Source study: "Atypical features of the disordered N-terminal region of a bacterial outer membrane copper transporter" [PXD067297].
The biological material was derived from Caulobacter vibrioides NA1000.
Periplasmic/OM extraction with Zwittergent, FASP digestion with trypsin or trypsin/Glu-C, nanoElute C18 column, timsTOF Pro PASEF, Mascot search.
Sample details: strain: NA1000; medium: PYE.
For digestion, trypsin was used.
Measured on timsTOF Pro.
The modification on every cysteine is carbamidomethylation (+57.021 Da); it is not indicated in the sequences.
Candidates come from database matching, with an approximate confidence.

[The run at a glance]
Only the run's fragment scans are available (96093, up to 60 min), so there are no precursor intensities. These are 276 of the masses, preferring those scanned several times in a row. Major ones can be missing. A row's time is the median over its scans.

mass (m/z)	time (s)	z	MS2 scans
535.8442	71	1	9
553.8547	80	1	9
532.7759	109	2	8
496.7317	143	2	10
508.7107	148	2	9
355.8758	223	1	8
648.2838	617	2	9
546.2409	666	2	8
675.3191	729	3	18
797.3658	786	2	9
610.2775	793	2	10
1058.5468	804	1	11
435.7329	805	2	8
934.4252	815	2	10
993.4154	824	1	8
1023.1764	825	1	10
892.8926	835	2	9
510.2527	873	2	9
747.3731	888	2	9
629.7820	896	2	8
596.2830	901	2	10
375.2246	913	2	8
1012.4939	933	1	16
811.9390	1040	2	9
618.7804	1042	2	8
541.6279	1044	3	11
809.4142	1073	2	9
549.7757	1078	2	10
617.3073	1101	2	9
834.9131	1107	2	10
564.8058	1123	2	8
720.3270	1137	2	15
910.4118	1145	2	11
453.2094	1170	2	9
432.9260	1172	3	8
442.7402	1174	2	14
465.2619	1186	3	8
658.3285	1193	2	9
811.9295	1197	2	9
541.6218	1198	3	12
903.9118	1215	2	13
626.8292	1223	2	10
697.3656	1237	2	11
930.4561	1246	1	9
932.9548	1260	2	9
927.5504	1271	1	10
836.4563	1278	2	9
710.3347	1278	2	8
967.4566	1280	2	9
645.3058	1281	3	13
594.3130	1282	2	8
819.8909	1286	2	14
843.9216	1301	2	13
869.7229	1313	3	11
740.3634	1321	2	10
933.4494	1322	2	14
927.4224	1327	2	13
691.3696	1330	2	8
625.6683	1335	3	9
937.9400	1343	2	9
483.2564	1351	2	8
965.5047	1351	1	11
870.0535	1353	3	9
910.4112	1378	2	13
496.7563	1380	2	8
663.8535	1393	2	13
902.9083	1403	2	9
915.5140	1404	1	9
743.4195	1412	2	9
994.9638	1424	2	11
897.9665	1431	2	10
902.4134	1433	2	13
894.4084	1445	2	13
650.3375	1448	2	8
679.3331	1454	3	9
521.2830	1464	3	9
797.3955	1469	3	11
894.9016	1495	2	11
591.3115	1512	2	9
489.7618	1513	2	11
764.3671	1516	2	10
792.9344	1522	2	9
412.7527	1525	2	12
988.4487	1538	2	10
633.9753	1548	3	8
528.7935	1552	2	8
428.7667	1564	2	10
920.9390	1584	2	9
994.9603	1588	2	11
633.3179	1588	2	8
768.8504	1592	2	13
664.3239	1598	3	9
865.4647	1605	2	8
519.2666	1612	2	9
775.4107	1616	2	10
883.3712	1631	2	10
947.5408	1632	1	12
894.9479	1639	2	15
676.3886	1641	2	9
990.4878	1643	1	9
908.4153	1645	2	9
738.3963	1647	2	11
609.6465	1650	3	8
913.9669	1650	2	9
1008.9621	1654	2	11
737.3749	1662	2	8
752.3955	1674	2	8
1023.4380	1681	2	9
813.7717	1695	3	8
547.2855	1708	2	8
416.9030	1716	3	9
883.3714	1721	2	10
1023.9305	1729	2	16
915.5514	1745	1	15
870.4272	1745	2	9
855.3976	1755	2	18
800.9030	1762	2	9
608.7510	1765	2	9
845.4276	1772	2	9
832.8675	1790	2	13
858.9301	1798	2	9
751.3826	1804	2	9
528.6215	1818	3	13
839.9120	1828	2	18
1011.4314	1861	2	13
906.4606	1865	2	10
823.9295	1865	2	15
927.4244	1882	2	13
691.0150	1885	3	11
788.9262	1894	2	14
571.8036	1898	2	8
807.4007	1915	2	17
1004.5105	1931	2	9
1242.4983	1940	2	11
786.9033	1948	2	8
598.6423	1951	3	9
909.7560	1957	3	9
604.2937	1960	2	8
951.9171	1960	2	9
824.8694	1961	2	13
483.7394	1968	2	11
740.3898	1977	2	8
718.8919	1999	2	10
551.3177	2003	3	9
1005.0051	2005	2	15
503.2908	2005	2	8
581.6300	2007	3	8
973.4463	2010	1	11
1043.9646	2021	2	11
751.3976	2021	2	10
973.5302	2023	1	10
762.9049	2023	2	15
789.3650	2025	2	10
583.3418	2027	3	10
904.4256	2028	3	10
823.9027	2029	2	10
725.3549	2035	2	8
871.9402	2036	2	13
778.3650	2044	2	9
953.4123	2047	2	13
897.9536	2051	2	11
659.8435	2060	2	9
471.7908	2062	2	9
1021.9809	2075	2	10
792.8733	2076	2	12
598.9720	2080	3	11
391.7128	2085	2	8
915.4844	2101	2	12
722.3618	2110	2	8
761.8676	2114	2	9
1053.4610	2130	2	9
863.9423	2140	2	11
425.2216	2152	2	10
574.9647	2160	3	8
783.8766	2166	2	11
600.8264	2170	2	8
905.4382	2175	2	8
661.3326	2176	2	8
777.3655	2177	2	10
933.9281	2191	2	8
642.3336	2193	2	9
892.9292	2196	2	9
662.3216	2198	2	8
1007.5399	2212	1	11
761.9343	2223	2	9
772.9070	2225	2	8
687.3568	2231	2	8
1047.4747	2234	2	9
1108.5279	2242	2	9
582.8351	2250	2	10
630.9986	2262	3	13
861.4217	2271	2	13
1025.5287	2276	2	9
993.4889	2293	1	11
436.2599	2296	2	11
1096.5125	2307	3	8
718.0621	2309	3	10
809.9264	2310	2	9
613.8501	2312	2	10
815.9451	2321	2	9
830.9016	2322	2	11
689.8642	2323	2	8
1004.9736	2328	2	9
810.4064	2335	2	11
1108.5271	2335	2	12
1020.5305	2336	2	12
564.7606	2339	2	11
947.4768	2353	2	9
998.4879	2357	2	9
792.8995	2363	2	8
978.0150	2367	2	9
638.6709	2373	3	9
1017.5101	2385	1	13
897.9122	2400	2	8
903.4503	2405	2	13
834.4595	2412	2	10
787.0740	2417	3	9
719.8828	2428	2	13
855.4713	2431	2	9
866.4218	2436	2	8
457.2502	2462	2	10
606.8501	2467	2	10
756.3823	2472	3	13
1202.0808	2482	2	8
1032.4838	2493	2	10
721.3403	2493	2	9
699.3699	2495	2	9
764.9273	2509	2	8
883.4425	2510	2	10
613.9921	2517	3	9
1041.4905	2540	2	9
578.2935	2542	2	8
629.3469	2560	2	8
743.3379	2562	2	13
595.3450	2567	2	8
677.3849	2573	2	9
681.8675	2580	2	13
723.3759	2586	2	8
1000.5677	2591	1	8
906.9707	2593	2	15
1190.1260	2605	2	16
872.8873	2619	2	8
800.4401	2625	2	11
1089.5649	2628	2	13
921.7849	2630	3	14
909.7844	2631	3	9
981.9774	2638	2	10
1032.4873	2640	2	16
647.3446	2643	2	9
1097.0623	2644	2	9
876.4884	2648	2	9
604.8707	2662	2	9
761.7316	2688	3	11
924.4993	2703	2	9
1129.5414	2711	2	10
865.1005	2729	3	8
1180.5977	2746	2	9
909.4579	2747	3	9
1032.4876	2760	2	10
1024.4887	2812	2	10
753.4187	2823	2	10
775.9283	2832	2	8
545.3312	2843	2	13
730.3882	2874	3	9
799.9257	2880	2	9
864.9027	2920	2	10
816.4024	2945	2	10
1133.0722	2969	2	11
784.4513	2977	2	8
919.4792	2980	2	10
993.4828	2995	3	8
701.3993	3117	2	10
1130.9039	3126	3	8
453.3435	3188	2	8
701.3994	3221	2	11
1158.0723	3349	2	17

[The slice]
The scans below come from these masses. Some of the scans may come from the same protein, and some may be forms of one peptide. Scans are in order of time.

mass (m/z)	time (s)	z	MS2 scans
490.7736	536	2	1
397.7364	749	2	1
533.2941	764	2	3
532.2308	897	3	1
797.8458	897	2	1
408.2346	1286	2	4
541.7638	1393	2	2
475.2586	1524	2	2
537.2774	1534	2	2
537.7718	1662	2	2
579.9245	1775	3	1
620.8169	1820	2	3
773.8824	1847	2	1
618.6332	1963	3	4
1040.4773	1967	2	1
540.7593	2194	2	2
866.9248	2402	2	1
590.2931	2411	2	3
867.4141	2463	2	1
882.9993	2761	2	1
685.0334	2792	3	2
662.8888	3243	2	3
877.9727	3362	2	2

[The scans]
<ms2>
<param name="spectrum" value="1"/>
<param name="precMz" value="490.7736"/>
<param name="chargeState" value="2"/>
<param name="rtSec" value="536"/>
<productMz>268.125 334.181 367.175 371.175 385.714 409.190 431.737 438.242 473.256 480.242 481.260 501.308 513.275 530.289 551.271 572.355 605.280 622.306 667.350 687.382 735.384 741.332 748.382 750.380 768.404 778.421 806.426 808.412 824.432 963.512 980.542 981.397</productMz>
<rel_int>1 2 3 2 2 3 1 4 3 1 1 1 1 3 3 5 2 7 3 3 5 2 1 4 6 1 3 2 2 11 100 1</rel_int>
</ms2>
Hits:
  RHDAAALAR	99%
Source protein: Ubiquinone biosynthesis protein COQ9 (CCNA_03405, A0A0H3CD66)
Peak labels: 409.190 [b3]; 501.308 [y5]; 551.271 [b5]; 572.355 [y6]; 605.280 [b6-NH3]; 622.306 [b6]; 687.382 [y7]; 735.384 [b7]; 806.426 [b8]; 824.432 [y8]; 980.542 [p]

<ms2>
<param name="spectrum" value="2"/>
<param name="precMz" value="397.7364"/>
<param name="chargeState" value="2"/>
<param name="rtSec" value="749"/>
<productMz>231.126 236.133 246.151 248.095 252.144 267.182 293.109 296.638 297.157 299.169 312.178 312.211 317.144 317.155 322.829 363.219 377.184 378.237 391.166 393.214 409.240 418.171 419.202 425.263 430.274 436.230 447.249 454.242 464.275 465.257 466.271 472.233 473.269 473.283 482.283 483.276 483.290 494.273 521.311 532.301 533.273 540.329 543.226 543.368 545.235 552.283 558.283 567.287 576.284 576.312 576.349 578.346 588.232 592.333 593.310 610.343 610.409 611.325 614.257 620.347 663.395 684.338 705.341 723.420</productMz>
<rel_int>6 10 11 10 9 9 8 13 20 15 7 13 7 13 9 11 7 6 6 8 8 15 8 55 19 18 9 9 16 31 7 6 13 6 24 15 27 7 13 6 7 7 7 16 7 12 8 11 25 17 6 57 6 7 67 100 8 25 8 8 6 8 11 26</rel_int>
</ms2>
Hits:
  ALQGLHR	99%
Source protein: Tetratricopeptide repeat-containing 2OG-Fe(II) oxygenase (CCNA_02909, A0A0H3CAZ9)
Peak labels: 297.157 [y5-NH3++]; 299.169 [int. LQG]; 312.178 [y2]; 425.263 [y3]; 436.230 [int. QGLH]; 464.275 [y4-H2O]; 465.257 [y4-NH3]; 466.271 [b5-NH3]; 482.283 [y4]; 483.290 [b5]; 593.310 [y5-NH3]; 610.343 [y5]; 620.347 [b6]; 723.420 [y6]

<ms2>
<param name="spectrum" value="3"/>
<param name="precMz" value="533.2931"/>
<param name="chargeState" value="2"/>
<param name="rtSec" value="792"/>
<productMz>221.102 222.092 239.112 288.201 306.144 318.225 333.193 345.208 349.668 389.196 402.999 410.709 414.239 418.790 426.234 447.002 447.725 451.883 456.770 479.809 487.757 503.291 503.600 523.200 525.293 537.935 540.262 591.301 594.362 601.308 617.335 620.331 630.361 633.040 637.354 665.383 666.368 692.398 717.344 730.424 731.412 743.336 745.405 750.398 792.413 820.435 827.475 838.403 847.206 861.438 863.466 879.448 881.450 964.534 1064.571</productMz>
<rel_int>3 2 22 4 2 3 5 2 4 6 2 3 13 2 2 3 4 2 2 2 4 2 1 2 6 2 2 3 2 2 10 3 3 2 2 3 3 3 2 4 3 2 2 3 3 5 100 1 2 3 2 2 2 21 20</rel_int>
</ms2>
Hits:
  THPLNQSLR	99%
Source protein: Tetratricopeptide repeat-containing 2OG-Fe(II) oxygenase (CCNA_02909, A0A0H3CAZ9)
Peak labels: 221.102 [b2-H2O]; 239.112 [b2]; 288.201 [y2]; 414.239 [y7++]; 503.291 [y4]; 617.335 [y5]; 730.424 [y6]; 827.475 [y7]; 964.534 [y8]

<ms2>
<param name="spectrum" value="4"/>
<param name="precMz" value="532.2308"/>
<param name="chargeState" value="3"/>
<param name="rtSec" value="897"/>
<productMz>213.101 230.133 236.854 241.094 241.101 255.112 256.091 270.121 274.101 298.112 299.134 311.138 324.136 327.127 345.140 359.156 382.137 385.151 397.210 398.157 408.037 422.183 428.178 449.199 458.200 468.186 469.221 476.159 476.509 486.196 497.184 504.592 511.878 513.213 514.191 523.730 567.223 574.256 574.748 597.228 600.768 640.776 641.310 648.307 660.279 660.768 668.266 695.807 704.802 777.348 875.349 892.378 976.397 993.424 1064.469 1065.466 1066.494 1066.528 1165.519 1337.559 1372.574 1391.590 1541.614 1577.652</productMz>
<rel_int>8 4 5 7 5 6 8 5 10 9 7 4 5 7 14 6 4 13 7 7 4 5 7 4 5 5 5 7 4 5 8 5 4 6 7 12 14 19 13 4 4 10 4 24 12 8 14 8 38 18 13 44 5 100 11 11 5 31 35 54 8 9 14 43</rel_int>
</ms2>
Hits:
  WAGDTATDENHYSK	99%
Source protein: Ubiquinone biosynthesis protein COQ9 (CCNA_03405, A0A0H3CD66)
Peak labels: 230.133 [a2]; 256.091 [int. GDT-H2O]; 274.101 [int. GDT]; 345.140 [int. AGDT]; 397.210 [y3]; 513.213 [b5-H2O]; 523.730 [y9-H2O++]; 574.256 [y10-H2O++]; 574.748 [y10-NH3++]; 640.776 [y11++]; 648.307 [y5]; 660.279 [y12-H2O++]; 660.768 [y12-NH3++]; 695.807 [y13-H2O++]; 704.802 [y13++]; 777.348 [y6]; 875.349 [y7-NH3]; 892.378 [y7]; 976.397 [y8-NH3]; 993.424 [y8]; 1064.469 [y9]; 1065.466 [y9 isotope]; 1165.519 [y10]; 1337.559 [y12]; 1391.590 [y13-NH3]

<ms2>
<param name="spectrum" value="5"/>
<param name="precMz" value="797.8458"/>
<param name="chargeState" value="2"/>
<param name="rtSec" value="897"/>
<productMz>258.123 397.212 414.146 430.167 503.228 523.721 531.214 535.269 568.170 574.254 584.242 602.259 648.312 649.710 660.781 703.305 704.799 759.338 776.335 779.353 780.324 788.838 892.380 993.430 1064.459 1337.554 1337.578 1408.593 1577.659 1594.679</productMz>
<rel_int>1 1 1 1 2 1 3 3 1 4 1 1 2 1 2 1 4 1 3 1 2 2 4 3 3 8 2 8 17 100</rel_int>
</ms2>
Same neutral mass as scan 4, at another charge and at about the same time. Shared peaks include scan 4's y3, y5, y7, y8, y9, y12 and y13++.
Hits:
  WAGDTATDENHYSK	99%
Source protein: Ubiquinone biosynthesis protein COQ9 (CCNA_03405, A0A0H3CD66)
Peak labels: 258.123 [b2]; 397.212 [y3]; 430.167 [b4]; 503.228 [a5]; 523.721 [y9-H2O++]; 531.214 [b5]; 574.254 [y10-H2O++]; 584.242 [b6-H2O]; 602.259 [b6]; 648.312 [y5]; 660.781 [y12-NH3++]; 703.305 [b7]; 704.799 [y13++]; 759.338 [y6-H2O]; 788.838 [p-H2O++]; 892.380 [y7]; 993.430 [y8]; 1064.459 [y9]; 1337.554 [y12]; 1408.593 [y13]; 1594.679 [p]

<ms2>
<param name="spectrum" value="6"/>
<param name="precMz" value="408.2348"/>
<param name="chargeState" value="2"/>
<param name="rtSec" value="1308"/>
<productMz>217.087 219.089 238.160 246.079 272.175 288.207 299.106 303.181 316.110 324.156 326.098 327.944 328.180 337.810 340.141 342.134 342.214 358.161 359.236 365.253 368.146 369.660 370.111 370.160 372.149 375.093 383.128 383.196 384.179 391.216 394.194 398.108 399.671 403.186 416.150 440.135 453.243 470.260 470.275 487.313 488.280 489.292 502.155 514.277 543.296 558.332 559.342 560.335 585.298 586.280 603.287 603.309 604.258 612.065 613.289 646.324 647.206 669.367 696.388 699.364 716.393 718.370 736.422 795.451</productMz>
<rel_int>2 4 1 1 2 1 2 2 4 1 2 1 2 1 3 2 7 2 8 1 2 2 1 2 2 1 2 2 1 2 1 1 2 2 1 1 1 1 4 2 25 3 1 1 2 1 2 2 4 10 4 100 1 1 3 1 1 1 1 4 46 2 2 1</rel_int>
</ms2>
Hits:
  VLDEALR	99%
Source protein: Ubiquinone biosynthesis protein COQ9 (CCNA_03405, A0A0H3CD66)
Peak labels: 288.207 [y2]; 342.214 [y3-NH3]; 358.161 [int. LDE]; 359.236 [y3]; 470.275 [y4-H2O]; 488.280 [y4]; 585.298 [y5-H2O]; 586.280 [y5-NH3]; 603.309 [y5]; 699.364 [y6-NH3]; 716.393 [y6]

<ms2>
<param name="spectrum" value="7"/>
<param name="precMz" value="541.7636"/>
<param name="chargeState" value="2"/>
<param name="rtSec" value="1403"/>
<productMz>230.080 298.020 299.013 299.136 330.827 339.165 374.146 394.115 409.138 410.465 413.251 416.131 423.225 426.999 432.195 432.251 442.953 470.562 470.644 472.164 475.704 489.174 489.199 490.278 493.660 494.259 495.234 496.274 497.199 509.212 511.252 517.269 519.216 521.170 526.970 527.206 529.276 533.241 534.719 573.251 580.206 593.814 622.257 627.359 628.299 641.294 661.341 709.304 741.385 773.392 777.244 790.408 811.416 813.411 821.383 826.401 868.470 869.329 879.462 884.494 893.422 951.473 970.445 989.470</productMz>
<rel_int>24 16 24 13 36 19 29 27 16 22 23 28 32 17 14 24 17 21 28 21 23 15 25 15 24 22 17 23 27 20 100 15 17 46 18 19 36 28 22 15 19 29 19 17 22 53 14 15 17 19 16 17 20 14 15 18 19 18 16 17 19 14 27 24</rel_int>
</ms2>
Hits:
  IDNVM[+15.9949]AFEK	90%
Source protein: Ubiquinone biosynthesis protein COQ9 (CCNA_03405, A0A0H3CD66)
Peak labels: 423.225 [y3]; 494.259 [y4]; 533.241 [p-NH3++]; 641.294 [y5]; 790.408 [y7-CH4SO]

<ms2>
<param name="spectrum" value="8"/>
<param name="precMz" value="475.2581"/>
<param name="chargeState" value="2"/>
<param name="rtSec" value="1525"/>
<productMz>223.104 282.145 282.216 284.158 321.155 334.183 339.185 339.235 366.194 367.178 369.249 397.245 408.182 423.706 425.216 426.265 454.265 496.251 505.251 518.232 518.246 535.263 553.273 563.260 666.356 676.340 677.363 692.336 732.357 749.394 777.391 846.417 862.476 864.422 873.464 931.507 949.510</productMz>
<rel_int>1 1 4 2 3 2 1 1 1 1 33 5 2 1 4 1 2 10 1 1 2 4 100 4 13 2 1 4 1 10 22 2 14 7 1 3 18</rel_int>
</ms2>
Hits:
  SLT[-18.0106]IGASYR	90%
Source protein: Long-chain fatty acid transport protein (CCNA_02179, A0A0H3CA13)
Peak labels: 284.158 [b3]; 321.155 [y2-NH3]; 366.194 [y7-H2O++]; 369.249 [a4]; 397.245 [b4]; 408.182 [y3-NH3]; 425.216 [y3]; 454.265 [b5]; 496.251 [y4]; 535.263 [y5-H2O]; 553.273 [y5]; 666.356 [y6]; 732.357 [y7-NH3]; 749.394 [y7]; 862.476 [y8]; 949.510 [p]

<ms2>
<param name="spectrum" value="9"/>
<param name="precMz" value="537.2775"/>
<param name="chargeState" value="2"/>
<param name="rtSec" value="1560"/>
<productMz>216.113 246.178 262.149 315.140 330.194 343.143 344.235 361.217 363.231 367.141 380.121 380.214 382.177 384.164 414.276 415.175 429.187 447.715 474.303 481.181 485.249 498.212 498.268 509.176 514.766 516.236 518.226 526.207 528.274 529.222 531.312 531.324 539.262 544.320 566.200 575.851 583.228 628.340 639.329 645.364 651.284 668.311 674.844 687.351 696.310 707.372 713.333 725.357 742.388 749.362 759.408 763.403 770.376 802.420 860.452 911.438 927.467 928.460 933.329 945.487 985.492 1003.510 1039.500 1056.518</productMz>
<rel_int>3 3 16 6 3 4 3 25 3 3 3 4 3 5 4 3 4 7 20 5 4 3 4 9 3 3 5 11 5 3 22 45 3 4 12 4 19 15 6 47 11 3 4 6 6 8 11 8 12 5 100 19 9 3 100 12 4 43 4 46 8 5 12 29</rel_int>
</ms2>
Hits:
  AGWNNGLVSR	99%
Source protein: Ubiquinone biosynthesis protein COQ9 (CCNA_03405, A0A0H3CD66)
Peak labels: 262.149 [y2]; 315.140 [b3]; 361.217 [y3]; 380.214 [y7++]; 429.187 [b4]; 474.303 [y4]; 526.207 [b5-NH3]; 528.274 [p-H2O++]; 531.324 [y5]; 583.228 [b6-NH3]; 628.340 [y6-NH3]; 645.364 [y6]; 696.310 [b7-NH3]; 713.333 [b7]; 742.388 [y7-NH3]; 759.408 [y7]; 927.467 [y8-H2O]; 928.460 [y8-NH3]; 945.487 [y8]; 985.492 [y9-NH3]

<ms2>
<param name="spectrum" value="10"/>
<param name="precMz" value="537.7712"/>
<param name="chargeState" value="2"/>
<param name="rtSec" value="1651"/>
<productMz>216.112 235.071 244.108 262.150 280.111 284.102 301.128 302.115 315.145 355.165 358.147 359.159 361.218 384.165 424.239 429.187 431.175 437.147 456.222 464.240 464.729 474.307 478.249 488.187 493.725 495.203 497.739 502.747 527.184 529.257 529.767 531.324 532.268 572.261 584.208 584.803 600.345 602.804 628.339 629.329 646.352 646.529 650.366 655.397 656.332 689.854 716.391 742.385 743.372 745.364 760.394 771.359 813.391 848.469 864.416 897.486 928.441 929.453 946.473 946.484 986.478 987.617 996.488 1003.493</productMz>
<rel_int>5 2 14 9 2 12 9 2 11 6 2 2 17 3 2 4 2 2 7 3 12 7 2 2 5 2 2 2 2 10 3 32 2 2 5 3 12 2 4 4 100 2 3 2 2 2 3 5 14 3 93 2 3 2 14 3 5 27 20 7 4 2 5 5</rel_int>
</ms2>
Compared with scan 9, this peptide measures about 0.99 Da heavier. The peaks in common include that scan's b3, b4, y2, y3, y4 and y5. Moved by the same mass: scan 9's y6 to 646.352, y7 to 760.394, y8 to 946.473.
Hits:
  AGWNN[+0.9840]GLVSR	99%
Source protein: Ubiquinone biosynthesis protein COQ9 (CCNA_03405, A0A0H3CD66)
Peak labels: 216.112 [int. GW-CO]; 244.108 [int. GW]; 262.150 [y2]; 301.128 [int. WN]; 315.145 [b3]; 361.218 [y3]; 429.187 [b4]; 474.307 [y4]; 527.184 [b5-NH3]; 529.257 [p-NH3++]; 531.324 [y5]; 584.208 [b6-NH3]; 628.339 [y6-H2O]; 629.329 [y6-NH3]; 646.352 [y6]; 742.385 [y7-H2O]; 743.372 [y7-NH3]; 760.394 [y7]; 813.391 [b8]; 929.453 [y8-NH3]; 946.473 [y8]; 1003.493 [y9]

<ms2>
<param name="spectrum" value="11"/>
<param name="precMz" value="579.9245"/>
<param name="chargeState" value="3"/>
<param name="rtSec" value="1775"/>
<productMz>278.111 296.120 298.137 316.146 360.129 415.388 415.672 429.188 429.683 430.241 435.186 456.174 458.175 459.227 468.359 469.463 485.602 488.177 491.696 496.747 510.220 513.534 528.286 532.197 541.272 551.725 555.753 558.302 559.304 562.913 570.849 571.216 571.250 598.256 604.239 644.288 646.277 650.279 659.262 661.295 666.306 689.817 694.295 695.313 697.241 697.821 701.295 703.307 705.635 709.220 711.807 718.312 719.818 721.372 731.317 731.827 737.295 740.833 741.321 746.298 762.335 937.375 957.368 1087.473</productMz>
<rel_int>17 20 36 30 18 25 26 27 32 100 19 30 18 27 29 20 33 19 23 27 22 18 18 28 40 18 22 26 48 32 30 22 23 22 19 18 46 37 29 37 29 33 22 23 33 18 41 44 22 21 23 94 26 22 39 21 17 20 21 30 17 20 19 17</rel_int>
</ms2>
Hits: unassigned

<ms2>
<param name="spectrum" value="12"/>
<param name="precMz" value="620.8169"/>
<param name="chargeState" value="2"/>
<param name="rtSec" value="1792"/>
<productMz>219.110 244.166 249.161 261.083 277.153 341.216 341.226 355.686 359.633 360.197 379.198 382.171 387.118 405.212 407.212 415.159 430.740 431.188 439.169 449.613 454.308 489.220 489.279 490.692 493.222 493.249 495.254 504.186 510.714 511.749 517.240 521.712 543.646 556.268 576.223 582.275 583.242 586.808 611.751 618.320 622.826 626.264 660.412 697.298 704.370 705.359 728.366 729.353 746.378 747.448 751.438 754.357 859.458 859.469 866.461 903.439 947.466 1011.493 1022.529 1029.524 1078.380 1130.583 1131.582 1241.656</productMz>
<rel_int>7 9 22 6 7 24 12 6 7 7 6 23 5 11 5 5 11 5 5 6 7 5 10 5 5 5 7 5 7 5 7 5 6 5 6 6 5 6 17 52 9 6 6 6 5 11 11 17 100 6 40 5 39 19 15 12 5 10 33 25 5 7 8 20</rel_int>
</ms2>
Hits:
  AFYLQEQSVR	99%
Source protein: Long-chain fatty acid transport protein (CCNA_02179, A0A0H3CA13)
Peak labels: 219.110 [b2]; 382.171 [b3]; 405.212 [int. YLQ]; 489.279 [y4]; 495.254 [b4]; 618.320 [y5]; 728.366 [y6-H2O]; 729.353 [y6-NH3]; 746.378 [y6]; 859.458 [y7]; 1022.529 [y8]

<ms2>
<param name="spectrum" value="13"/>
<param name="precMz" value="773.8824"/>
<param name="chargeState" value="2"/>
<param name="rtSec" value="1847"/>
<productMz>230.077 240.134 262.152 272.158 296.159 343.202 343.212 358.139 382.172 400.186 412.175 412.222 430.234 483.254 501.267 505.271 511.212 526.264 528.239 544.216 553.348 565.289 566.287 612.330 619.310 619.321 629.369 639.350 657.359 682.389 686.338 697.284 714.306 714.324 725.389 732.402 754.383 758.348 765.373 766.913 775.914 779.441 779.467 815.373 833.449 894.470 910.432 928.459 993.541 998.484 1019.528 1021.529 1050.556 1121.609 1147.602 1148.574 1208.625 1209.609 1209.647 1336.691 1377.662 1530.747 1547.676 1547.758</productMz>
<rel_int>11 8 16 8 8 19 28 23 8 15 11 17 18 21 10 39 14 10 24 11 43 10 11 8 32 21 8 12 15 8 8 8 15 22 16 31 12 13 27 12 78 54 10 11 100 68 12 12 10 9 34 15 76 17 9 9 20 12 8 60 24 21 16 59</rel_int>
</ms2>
Hits:
  AVNDQWTLNGSVSR	99%
Source protein: Long-chain fatty acid transport protein (CCNA_02179, A0A0H3CA13)
Peak labels: 262.152 [y2]; 343.212 [y3-H2O]; 358.139 [int. NDQ]; 382.172 [b4-H2O]; 400.186 [b4]; 430.234 [y4-H2O]; 501.267 [y9-H2O++]; 505.271 [y5]; 511.212 [b5-NH3]; 528.239 [b5]; 544.216 [int. NDQW]; 565.289 [y10-H2O++]; 619.310 [y6]; 697.284 [b6-NH3]; 714.324 [b6]; 732.402 [y7]; 765.373 [p-NH3++]; 815.373 [b7]; 833.449 [y8]; 910.432 [b8-H2O]; 928.459 [b8]; 1019.528 [y9]; 1147.602 [y10]

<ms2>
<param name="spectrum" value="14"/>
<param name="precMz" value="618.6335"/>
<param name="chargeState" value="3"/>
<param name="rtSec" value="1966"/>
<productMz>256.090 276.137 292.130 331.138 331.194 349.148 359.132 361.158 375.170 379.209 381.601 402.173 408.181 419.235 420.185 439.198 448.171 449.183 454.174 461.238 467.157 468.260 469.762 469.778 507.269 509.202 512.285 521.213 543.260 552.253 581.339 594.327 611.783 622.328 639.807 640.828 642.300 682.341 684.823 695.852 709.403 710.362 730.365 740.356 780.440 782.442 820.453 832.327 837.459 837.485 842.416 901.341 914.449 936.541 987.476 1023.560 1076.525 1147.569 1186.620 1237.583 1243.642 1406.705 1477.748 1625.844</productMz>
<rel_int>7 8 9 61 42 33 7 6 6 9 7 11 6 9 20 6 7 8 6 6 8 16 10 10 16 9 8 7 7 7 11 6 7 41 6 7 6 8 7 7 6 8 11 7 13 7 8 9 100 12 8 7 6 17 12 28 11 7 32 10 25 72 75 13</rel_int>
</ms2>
Hits:
  GDGFAYGYSVGAQLHPSK	99%
Source protein: Long-chain fatty acid transport protein (CCNA_02179, A0A0H3CA13)
Peak labels: 276.137 [int. GFA]; 292.130 [int. AYG]; 331.194 [y3]; 359.132 [b4-H2O]; 379.209 [int. QLH]; 419.235 [y8++]; 439.198 [int. GFAY]; 468.260 [y4]; 512.285 [y10++]; 581.339 [y5]; 622.328 [y12++]; 709.403 [y6]; 730.365 [y14-H2O++]; 780.440 [y7]; 837.459 [y8]; 936.541 [y9]; 1023.560 [y10]; 1186.620 [y11]; 1243.642 [y12]; 1406.705 [y13]; 1477.748 [y14]

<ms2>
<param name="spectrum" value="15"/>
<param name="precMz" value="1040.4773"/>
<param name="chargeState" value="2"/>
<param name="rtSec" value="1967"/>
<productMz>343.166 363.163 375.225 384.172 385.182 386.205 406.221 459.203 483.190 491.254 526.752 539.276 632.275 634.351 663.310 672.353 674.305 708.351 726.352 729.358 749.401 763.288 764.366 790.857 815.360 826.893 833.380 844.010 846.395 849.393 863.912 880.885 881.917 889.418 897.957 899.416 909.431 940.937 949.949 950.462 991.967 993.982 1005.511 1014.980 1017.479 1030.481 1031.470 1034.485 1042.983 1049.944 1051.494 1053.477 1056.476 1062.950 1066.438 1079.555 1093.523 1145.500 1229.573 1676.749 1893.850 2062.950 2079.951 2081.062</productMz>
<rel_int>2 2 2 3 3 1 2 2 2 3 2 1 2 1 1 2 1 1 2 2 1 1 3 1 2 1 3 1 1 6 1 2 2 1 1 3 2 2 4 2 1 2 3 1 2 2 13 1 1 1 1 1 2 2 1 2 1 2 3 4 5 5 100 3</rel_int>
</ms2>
Hits:
  VSFAGGGSTSPQDYKDVTTY	90%
Source protein: Long-chain fatty acid transport protein (CCNA_02179, A0A0H3CA13)
Peak labels: 384.172 [y3]; 663.310 [b8]; 708.351 [y6-H2O]; 764.366 [b9]; 790.857 [b16-NH3++]; 833.380 [b10-H2O]; 889.418 [y7]; 899.416 [b18++]; 940.937 [b19-H2O++]; 949.949 [b19++]; 1031.470 [p-H2O++]; 1229.573 [y10]; 1893.850 [y18]; 2079.951 [p]

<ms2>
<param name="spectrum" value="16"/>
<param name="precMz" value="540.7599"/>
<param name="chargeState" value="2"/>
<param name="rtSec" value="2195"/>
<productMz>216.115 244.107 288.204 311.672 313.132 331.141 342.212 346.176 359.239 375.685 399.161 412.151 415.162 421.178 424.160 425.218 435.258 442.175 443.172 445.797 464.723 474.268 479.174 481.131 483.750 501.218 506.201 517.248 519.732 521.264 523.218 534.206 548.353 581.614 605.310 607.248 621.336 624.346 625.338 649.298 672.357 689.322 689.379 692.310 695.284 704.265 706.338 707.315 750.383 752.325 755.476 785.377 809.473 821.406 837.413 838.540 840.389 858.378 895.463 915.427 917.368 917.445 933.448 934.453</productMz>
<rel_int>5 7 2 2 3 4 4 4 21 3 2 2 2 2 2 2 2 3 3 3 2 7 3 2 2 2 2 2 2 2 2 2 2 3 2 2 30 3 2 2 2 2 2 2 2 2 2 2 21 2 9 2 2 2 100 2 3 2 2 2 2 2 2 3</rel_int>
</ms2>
Hits:
  GWSEFDAIR	99%
Source protein: Long-chain fatty acid transport protein (CCNA_02179, A0A0H3CA13)
Peak labels: 216.115 [a2]; 244.107 [b2]; 288.204 [y2]; 313.132 [b3-H2O]; 331.141 [b3]; 342.212 [y3-NH3]; 359.239 [y3]; 442.175 [b4-H2O]; 474.268 [y4]; 607.248 [b5]; 621.336 [y5]; 704.265 [b6-H2O]; 750.383 [y6]; 837.413 [y7]

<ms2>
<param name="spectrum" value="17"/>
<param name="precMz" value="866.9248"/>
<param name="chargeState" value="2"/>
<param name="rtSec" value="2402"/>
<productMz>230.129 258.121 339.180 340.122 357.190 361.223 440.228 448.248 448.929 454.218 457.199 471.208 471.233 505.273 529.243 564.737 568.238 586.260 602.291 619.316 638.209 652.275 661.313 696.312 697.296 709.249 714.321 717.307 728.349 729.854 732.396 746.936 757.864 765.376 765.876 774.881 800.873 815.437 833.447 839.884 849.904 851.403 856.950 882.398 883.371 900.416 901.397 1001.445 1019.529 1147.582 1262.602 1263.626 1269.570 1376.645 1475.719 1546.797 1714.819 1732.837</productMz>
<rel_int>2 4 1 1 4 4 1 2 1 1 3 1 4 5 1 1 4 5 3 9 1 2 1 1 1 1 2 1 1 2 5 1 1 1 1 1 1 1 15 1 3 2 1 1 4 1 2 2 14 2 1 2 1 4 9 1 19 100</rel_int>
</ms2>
Relative to scan 13, the neutral mass is about 186.08 Da heavier. The peaks in common include that scan's y5, y6, y7, y8, y9 and y10. Shifted by that mass: scan 13's b4 to 586.260 (b5 here), b5 to 714.321 (b6 here), b7 to 1001.445 (b8 here), y2 to 448.248 (y4 here).
Hits:
  WAVNDQWTLNGSVSR	99%
Source protein: Long-chain fatty acid transport protein (CCNA_02179, A0A0H3CA13)
Peak labels: 230.129 [a2]; 258.121 [b2]; 339.180 [b3-H2O]; 357.190 [b3]; 361.223 [y3]; 448.248 [y4]; 457.199 [int. VNDQ]; 471.233 [b4]; 505.273 [y5]; 586.260 [b5]; 602.291 [y6-NH3]; 619.316 [y6]; 696.312 [b6-H2O]; 697.296 [b6-NH3]; 714.321 [b6]; 729.854 [y13-NH3++]; 732.396 [y7]; 765.376 [y14-NH3++]; 765.876 [y14-NH3++ isotope]; 815.437 [y8-H2O]; 833.447 [y8]; 882.398 [b7-H2O]; 883.371 [b7-NH3]; 1001.445 [b8]; 1019.529 [y9]; 1147.582 [y10]; 1262.602 [y11]; 1376.645 [y12]; 1475.719 [y13]; 1732.837 [p]

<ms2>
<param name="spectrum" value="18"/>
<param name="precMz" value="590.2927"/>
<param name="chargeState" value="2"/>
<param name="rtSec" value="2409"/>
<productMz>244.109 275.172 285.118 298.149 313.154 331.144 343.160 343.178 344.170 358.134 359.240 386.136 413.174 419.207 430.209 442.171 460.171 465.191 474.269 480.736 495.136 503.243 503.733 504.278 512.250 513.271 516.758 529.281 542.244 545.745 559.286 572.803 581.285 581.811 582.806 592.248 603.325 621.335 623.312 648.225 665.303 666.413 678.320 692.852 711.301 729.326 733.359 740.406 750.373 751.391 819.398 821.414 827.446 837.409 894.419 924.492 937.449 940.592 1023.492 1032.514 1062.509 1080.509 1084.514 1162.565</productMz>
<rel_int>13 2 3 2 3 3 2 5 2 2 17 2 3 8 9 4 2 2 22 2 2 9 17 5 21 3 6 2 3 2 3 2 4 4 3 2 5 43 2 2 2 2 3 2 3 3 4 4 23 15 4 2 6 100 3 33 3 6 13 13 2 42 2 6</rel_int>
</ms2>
Compared with scan 16, the neutral mass is about 99.07 Da heavier. The peaks in common include scan 16's y3, y4, y5, y6 and y7. Shifted by that mass: scan 16's b2 to 343.178 (b3 here), b3 to 430.209 (b4 here).
Hits:
  VGWSEFDAIR	99%
Source protein: Long-chain fatty acid transport protein (CCNA_02179, A0A0H3CA13)
Peak labels: 244.109 [int. GW]; 343.178 [b3]; 359.240 [y3]; 419.207 [y7++]; 430.209 [b4]; 474.269 [y4]; 503.243 [y8-H2O++]; 503.733 [y8-NH3++]; 512.250 [y8++]; 581.285 [p-H2O++]; 603.325 [y5-H2O]; 621.335 [y5]; 733.359 [y6-NH3]; 750.373 [y6]; 819.398 [y7-H2O]; 837.409 [y7]; 1023.492 [y8]; 1062.509 [y9-H2O]; 1080.509 [y9]

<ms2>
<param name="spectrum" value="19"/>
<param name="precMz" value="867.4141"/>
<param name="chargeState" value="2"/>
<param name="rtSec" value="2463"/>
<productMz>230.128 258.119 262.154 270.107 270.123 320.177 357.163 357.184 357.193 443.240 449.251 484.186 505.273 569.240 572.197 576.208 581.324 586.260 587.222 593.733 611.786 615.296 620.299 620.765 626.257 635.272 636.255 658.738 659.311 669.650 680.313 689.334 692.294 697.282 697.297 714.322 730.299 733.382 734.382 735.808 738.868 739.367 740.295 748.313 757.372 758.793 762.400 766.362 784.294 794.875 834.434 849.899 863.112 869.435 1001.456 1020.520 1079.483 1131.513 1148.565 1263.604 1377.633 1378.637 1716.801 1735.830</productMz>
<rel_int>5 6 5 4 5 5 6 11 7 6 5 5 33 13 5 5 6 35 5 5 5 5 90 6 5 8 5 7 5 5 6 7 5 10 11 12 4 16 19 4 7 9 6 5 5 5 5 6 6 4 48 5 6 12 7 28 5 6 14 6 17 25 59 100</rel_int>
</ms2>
Relative to scan 17, this peptide measures about 0.98 Da heavier. Recurring here: scan 17's b2, b3, b5, b6, b8 and y5. Shifted by that mass: scan 17's y6 to 620.299, y7 to 733.382, y8 to 834.434, y9 to 1020.520, y10 to 1148.565.
Hits:
  WAVNDQWTLN[+0.9840]GSVSR	99%
Source protein: Long-chain fatty acid transport protein (CCNA_02179, A0A0H3CA13)
Peak labels: 230.128 [a2]; 258.119 [b2]; 262.154 [y2]; 357.193 [b3]; 505.273 [y5]; 569.240 [b5-NH3]; 586.260 [b5]; 620.299 [y6]; 680.313 [y12-H2O++]; 689.334 [y12++]; 697.297 [b6-NH3]; 714.322 [b6]; 733.382 [y7]; 738.868 [y13++]; 739.367 [y13++ isotope]; 834.434 [y8]; 1001.456 [b8]; 1020.520 [y9]; 1148.565 [y10]; 1263.604 [y11]; 1377.633 [y12]; 1378.637 [y12 isotope]

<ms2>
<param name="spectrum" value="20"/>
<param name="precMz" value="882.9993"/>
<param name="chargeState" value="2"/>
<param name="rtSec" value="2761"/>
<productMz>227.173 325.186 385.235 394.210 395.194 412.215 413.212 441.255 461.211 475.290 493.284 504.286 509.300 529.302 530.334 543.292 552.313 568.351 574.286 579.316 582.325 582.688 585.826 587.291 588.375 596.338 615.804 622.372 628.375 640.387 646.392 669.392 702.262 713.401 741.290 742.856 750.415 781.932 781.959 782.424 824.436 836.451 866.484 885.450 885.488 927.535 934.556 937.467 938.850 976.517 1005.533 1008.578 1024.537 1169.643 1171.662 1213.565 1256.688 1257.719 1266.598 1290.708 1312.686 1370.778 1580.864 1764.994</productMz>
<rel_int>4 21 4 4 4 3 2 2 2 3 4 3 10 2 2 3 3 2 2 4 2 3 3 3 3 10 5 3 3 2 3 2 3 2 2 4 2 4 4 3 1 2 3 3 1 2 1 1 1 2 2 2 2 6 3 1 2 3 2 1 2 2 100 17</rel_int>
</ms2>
Hits:
  ALPNISPLQADGLQSLK	25%
Source protein: Long-chain fatty acid transport protein (CCNA_02179, A0A0H3CA13), if the peptide is right
Peak labels: 325.186 [int. LPN]; 475.290 [y4]; 509.300 [b5]; 579.316 [b6-NH3]; 588.375 [y5]; 596.338 [b6]; 628.375 [y6-NH3]; 781.932 [y15-H2O++]; 782.424 [y15-NH3++]; 1169.643 [y11]; 1256.688 [y12]; 1290.708 [b13]; 1580.864 [y15]; 1764.994 [p]

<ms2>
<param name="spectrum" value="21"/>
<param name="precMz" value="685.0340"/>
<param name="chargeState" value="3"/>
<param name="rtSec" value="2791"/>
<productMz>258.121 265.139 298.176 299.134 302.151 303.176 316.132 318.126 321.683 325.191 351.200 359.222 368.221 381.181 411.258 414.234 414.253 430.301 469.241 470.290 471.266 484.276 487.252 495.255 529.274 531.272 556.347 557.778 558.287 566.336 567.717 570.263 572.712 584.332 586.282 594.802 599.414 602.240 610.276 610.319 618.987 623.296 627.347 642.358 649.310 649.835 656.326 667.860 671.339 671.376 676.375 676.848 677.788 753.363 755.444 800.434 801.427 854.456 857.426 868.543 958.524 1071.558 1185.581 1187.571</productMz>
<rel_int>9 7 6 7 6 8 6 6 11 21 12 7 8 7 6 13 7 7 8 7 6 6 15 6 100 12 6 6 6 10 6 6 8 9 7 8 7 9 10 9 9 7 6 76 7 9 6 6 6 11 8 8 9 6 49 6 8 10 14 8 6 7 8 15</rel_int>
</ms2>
Hits:
  ALSAAGLSEAEGQLLLPEGAR	90%
Source protein: Ubiquinone biosynthesis protein COQ9 (CCNA_03405, A0A0H3CD66)
Peak labels: 265.139 [y5++]; 303.176 [y3]; 321.683 [y6++]; 325.191 [b4-H2O]; 414.234 [b5]; 529.274 [y5]; 556.347 [a7]; 566.336 [b7-H2O]; 584.332 [b7]; 627.347 [y12++]; 642.358 [y6]; 671.376 [b8]; 755.444 [y7]; 1185.581 [b13]

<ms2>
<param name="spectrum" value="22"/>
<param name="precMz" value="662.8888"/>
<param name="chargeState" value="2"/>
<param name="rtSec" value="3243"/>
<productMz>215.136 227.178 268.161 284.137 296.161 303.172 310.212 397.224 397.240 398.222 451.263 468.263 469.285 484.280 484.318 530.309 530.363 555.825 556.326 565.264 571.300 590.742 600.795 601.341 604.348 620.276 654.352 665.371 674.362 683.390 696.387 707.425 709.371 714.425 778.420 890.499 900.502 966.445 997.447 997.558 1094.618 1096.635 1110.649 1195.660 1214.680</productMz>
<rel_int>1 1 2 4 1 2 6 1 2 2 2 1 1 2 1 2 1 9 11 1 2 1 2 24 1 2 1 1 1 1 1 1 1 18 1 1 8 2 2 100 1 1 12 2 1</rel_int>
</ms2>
Hits:
  ITLPWIANLGAR	99%
Source protein: Long-chain fatty acid transport protein (CCNA_02179, A0A0H3CA13)
Peak labels: 215.136 [b2]; 284.137 [int. PW]; 303.172 [y3]; 310.212 [b3-H2O]; 397.224 [int. LPW]; 468.263 [int. PWIA]; 530.309 [y5]; 555.825 [y10++]; 556.326 [y10++ isotope]; 601.341 [y6]; 714.425 [y7]; 900.502 [y8]; 997.558 [y9]; 1110.649 [y10]

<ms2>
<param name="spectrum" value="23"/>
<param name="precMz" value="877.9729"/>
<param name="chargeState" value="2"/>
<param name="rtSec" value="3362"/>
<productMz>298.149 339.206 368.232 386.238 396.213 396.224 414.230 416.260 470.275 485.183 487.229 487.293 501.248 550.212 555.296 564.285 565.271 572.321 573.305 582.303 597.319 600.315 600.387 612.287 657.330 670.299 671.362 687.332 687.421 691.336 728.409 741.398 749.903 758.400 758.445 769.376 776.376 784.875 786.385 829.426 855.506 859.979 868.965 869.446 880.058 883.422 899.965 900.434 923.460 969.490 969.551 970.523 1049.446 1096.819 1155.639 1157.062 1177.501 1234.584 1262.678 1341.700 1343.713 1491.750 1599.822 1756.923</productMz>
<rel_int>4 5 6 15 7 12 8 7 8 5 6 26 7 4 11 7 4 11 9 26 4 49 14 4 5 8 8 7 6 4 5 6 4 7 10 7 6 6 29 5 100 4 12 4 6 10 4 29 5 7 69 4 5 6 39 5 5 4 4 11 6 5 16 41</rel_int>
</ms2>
Hits:
  GVGSLWWNPASIAGIAR	99%
Source protein: Long-chain fatty acid transport protein (CCNA_02179, A0A0H3CA13)
Peak labels: 386.238 [a5]; 396.224 [b5-H2O]; 414.230 [b5]; 416.260 [y4]; 470.275 [y5-NH3]; 487.293 [y5]; 572.321 [a6]; 582.303 [b6-H2O]; 600.315 [b6]; 600.387 [y6]; 671.362 [y12++]; 687.421 [y7]; 758.400 [a7]; 758.445 [y8]; 786.385 [b7]; 855.506 [y9]; 868.965 [p-H2O++]; 869.446 [p-NH3++]; 883.422 [b8-NH3]; 900.434 [b8]; 969.551 [y10]; 1155.639 [y11]; 1341.700 [y12]; 1491.750 [b15-H2O]

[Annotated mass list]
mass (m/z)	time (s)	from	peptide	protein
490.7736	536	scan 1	RHDAAALAR	Ubiquinone biosynthesis protein COQ9 (A0A0H3CD66)
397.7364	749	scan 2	ALQGLHR	Tetratricopeptide repeat-containing 2OG-Fe(II) oxygenase (A0A0H3CAZ9)
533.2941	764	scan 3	THPLNQSLR	Tetratricopeptide repeat-containing 2OG-Fe(II) oxygenase (A0A0H3CAZ9)
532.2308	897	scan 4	WAGDTATDENHYSK	Ubiquinone biosynthesis protein COQ9 (A0A0H3CD66)
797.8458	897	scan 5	WAGDTATDENHYSK	Ubiquinone biosynthesis protein COQ9 (A0A0H3CD66)
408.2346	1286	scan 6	VLDEALR	Ubiquinone biosynthesis protein COQ9 (A0A0H3CD66)
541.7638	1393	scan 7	IDNVM[+15.9949]AFEK	Ubiquinone biosynthesis protein COQ9 (A0A0H3CD66)
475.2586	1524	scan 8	SLT[-18.0106]IGASYR	Long-chain fatty acid transport protein (A0A0H3CA13)
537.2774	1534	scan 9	AGWNNGLVSR	Ubiquinone biosynthesis protein COQ9 (A0A0H3CD66)
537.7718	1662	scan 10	AGWNN[+0.9840]GLVSR	Ubiquinone biosynthesis protein COQ9 (A0A0H3CD66)
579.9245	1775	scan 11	unknown	-
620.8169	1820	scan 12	AFYLQEQSVR	Long-chain fatty acid transport protein (A0A0H3CA13)
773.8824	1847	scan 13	AVNDQWTLNGSVSR	Long-chain fatty acid transport protein (A0A0H3CA13)
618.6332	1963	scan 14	GDGFAYGYSVGAQLHPSK	Long-chain fatty acid transport protein (A0A0H3CA13)
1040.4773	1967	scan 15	VSFAGGGSTSPQDYKDVTTY	Long-chain fatty acid transport protein (A0A0H3CA13)
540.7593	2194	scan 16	GWSEFDAIR	Long-chain fatty acid transport protein (A0A0H3CA13)
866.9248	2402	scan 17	WAVNDQWTLNGSVSR	Long-chain fatty acid transport protein (A0A0H3CA13)
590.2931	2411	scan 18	VGWSEFDAIR	Long-chain fatty acid transport protein (A0A0H3CA13)
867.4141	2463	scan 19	WAVNDQWTLN[+0.9840]GSVSR	Long-chain fatty acid transport protein (A0A0H3CA13)
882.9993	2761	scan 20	ALPNISPLQADGLQSLK (only a guess)	Long-chain fatty acid transport protein (A0A0H3CA13), if the peptide is right
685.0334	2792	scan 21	ALSAAGLSEAEGQLLLPEGAR	Ubiquinone biosynthesis protein COQ9 (A0A0H3CD66)
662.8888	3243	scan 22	ITLPWIANLGAR	Long-chain fatty acid transport protein (A0A0H3CA13)
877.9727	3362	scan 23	GVGSLWWNPASIAGIAR	Long-chain fatty acid transport protein (A0A0H3CA13)

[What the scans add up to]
- Scans 1, 4, 5, 6, 7, 9, 10 and 21: 6 peptides of Ubiquinone biosynthesis protein COQ9 (CCNA_03405, A0A0H3CD66). These scans cover residues 27-33, 38-68, 77-85, 148-161 and 192-200 of its 225 residues.
- Scans 2 and 3: 2 peptides of Tetratricopeptide repeat-containing 2OG-Fe(II) oxygenase (CCNA_02909, A0A0H3CAZ9). These scans cover residues 113-119 and 336-344 of its 497 residues.
- Scans 8, 12, 13, 14, 15, 16, 17, 18, 19, 22 and 23: 10 peptides of Long-chain fatty acid transport protein (CCNA_02179, A0A0H3CA13). These scans cover residues 27-36, 50-66, 213-239 and 273-329 of its 432 residues. Scan 20 may belong here too.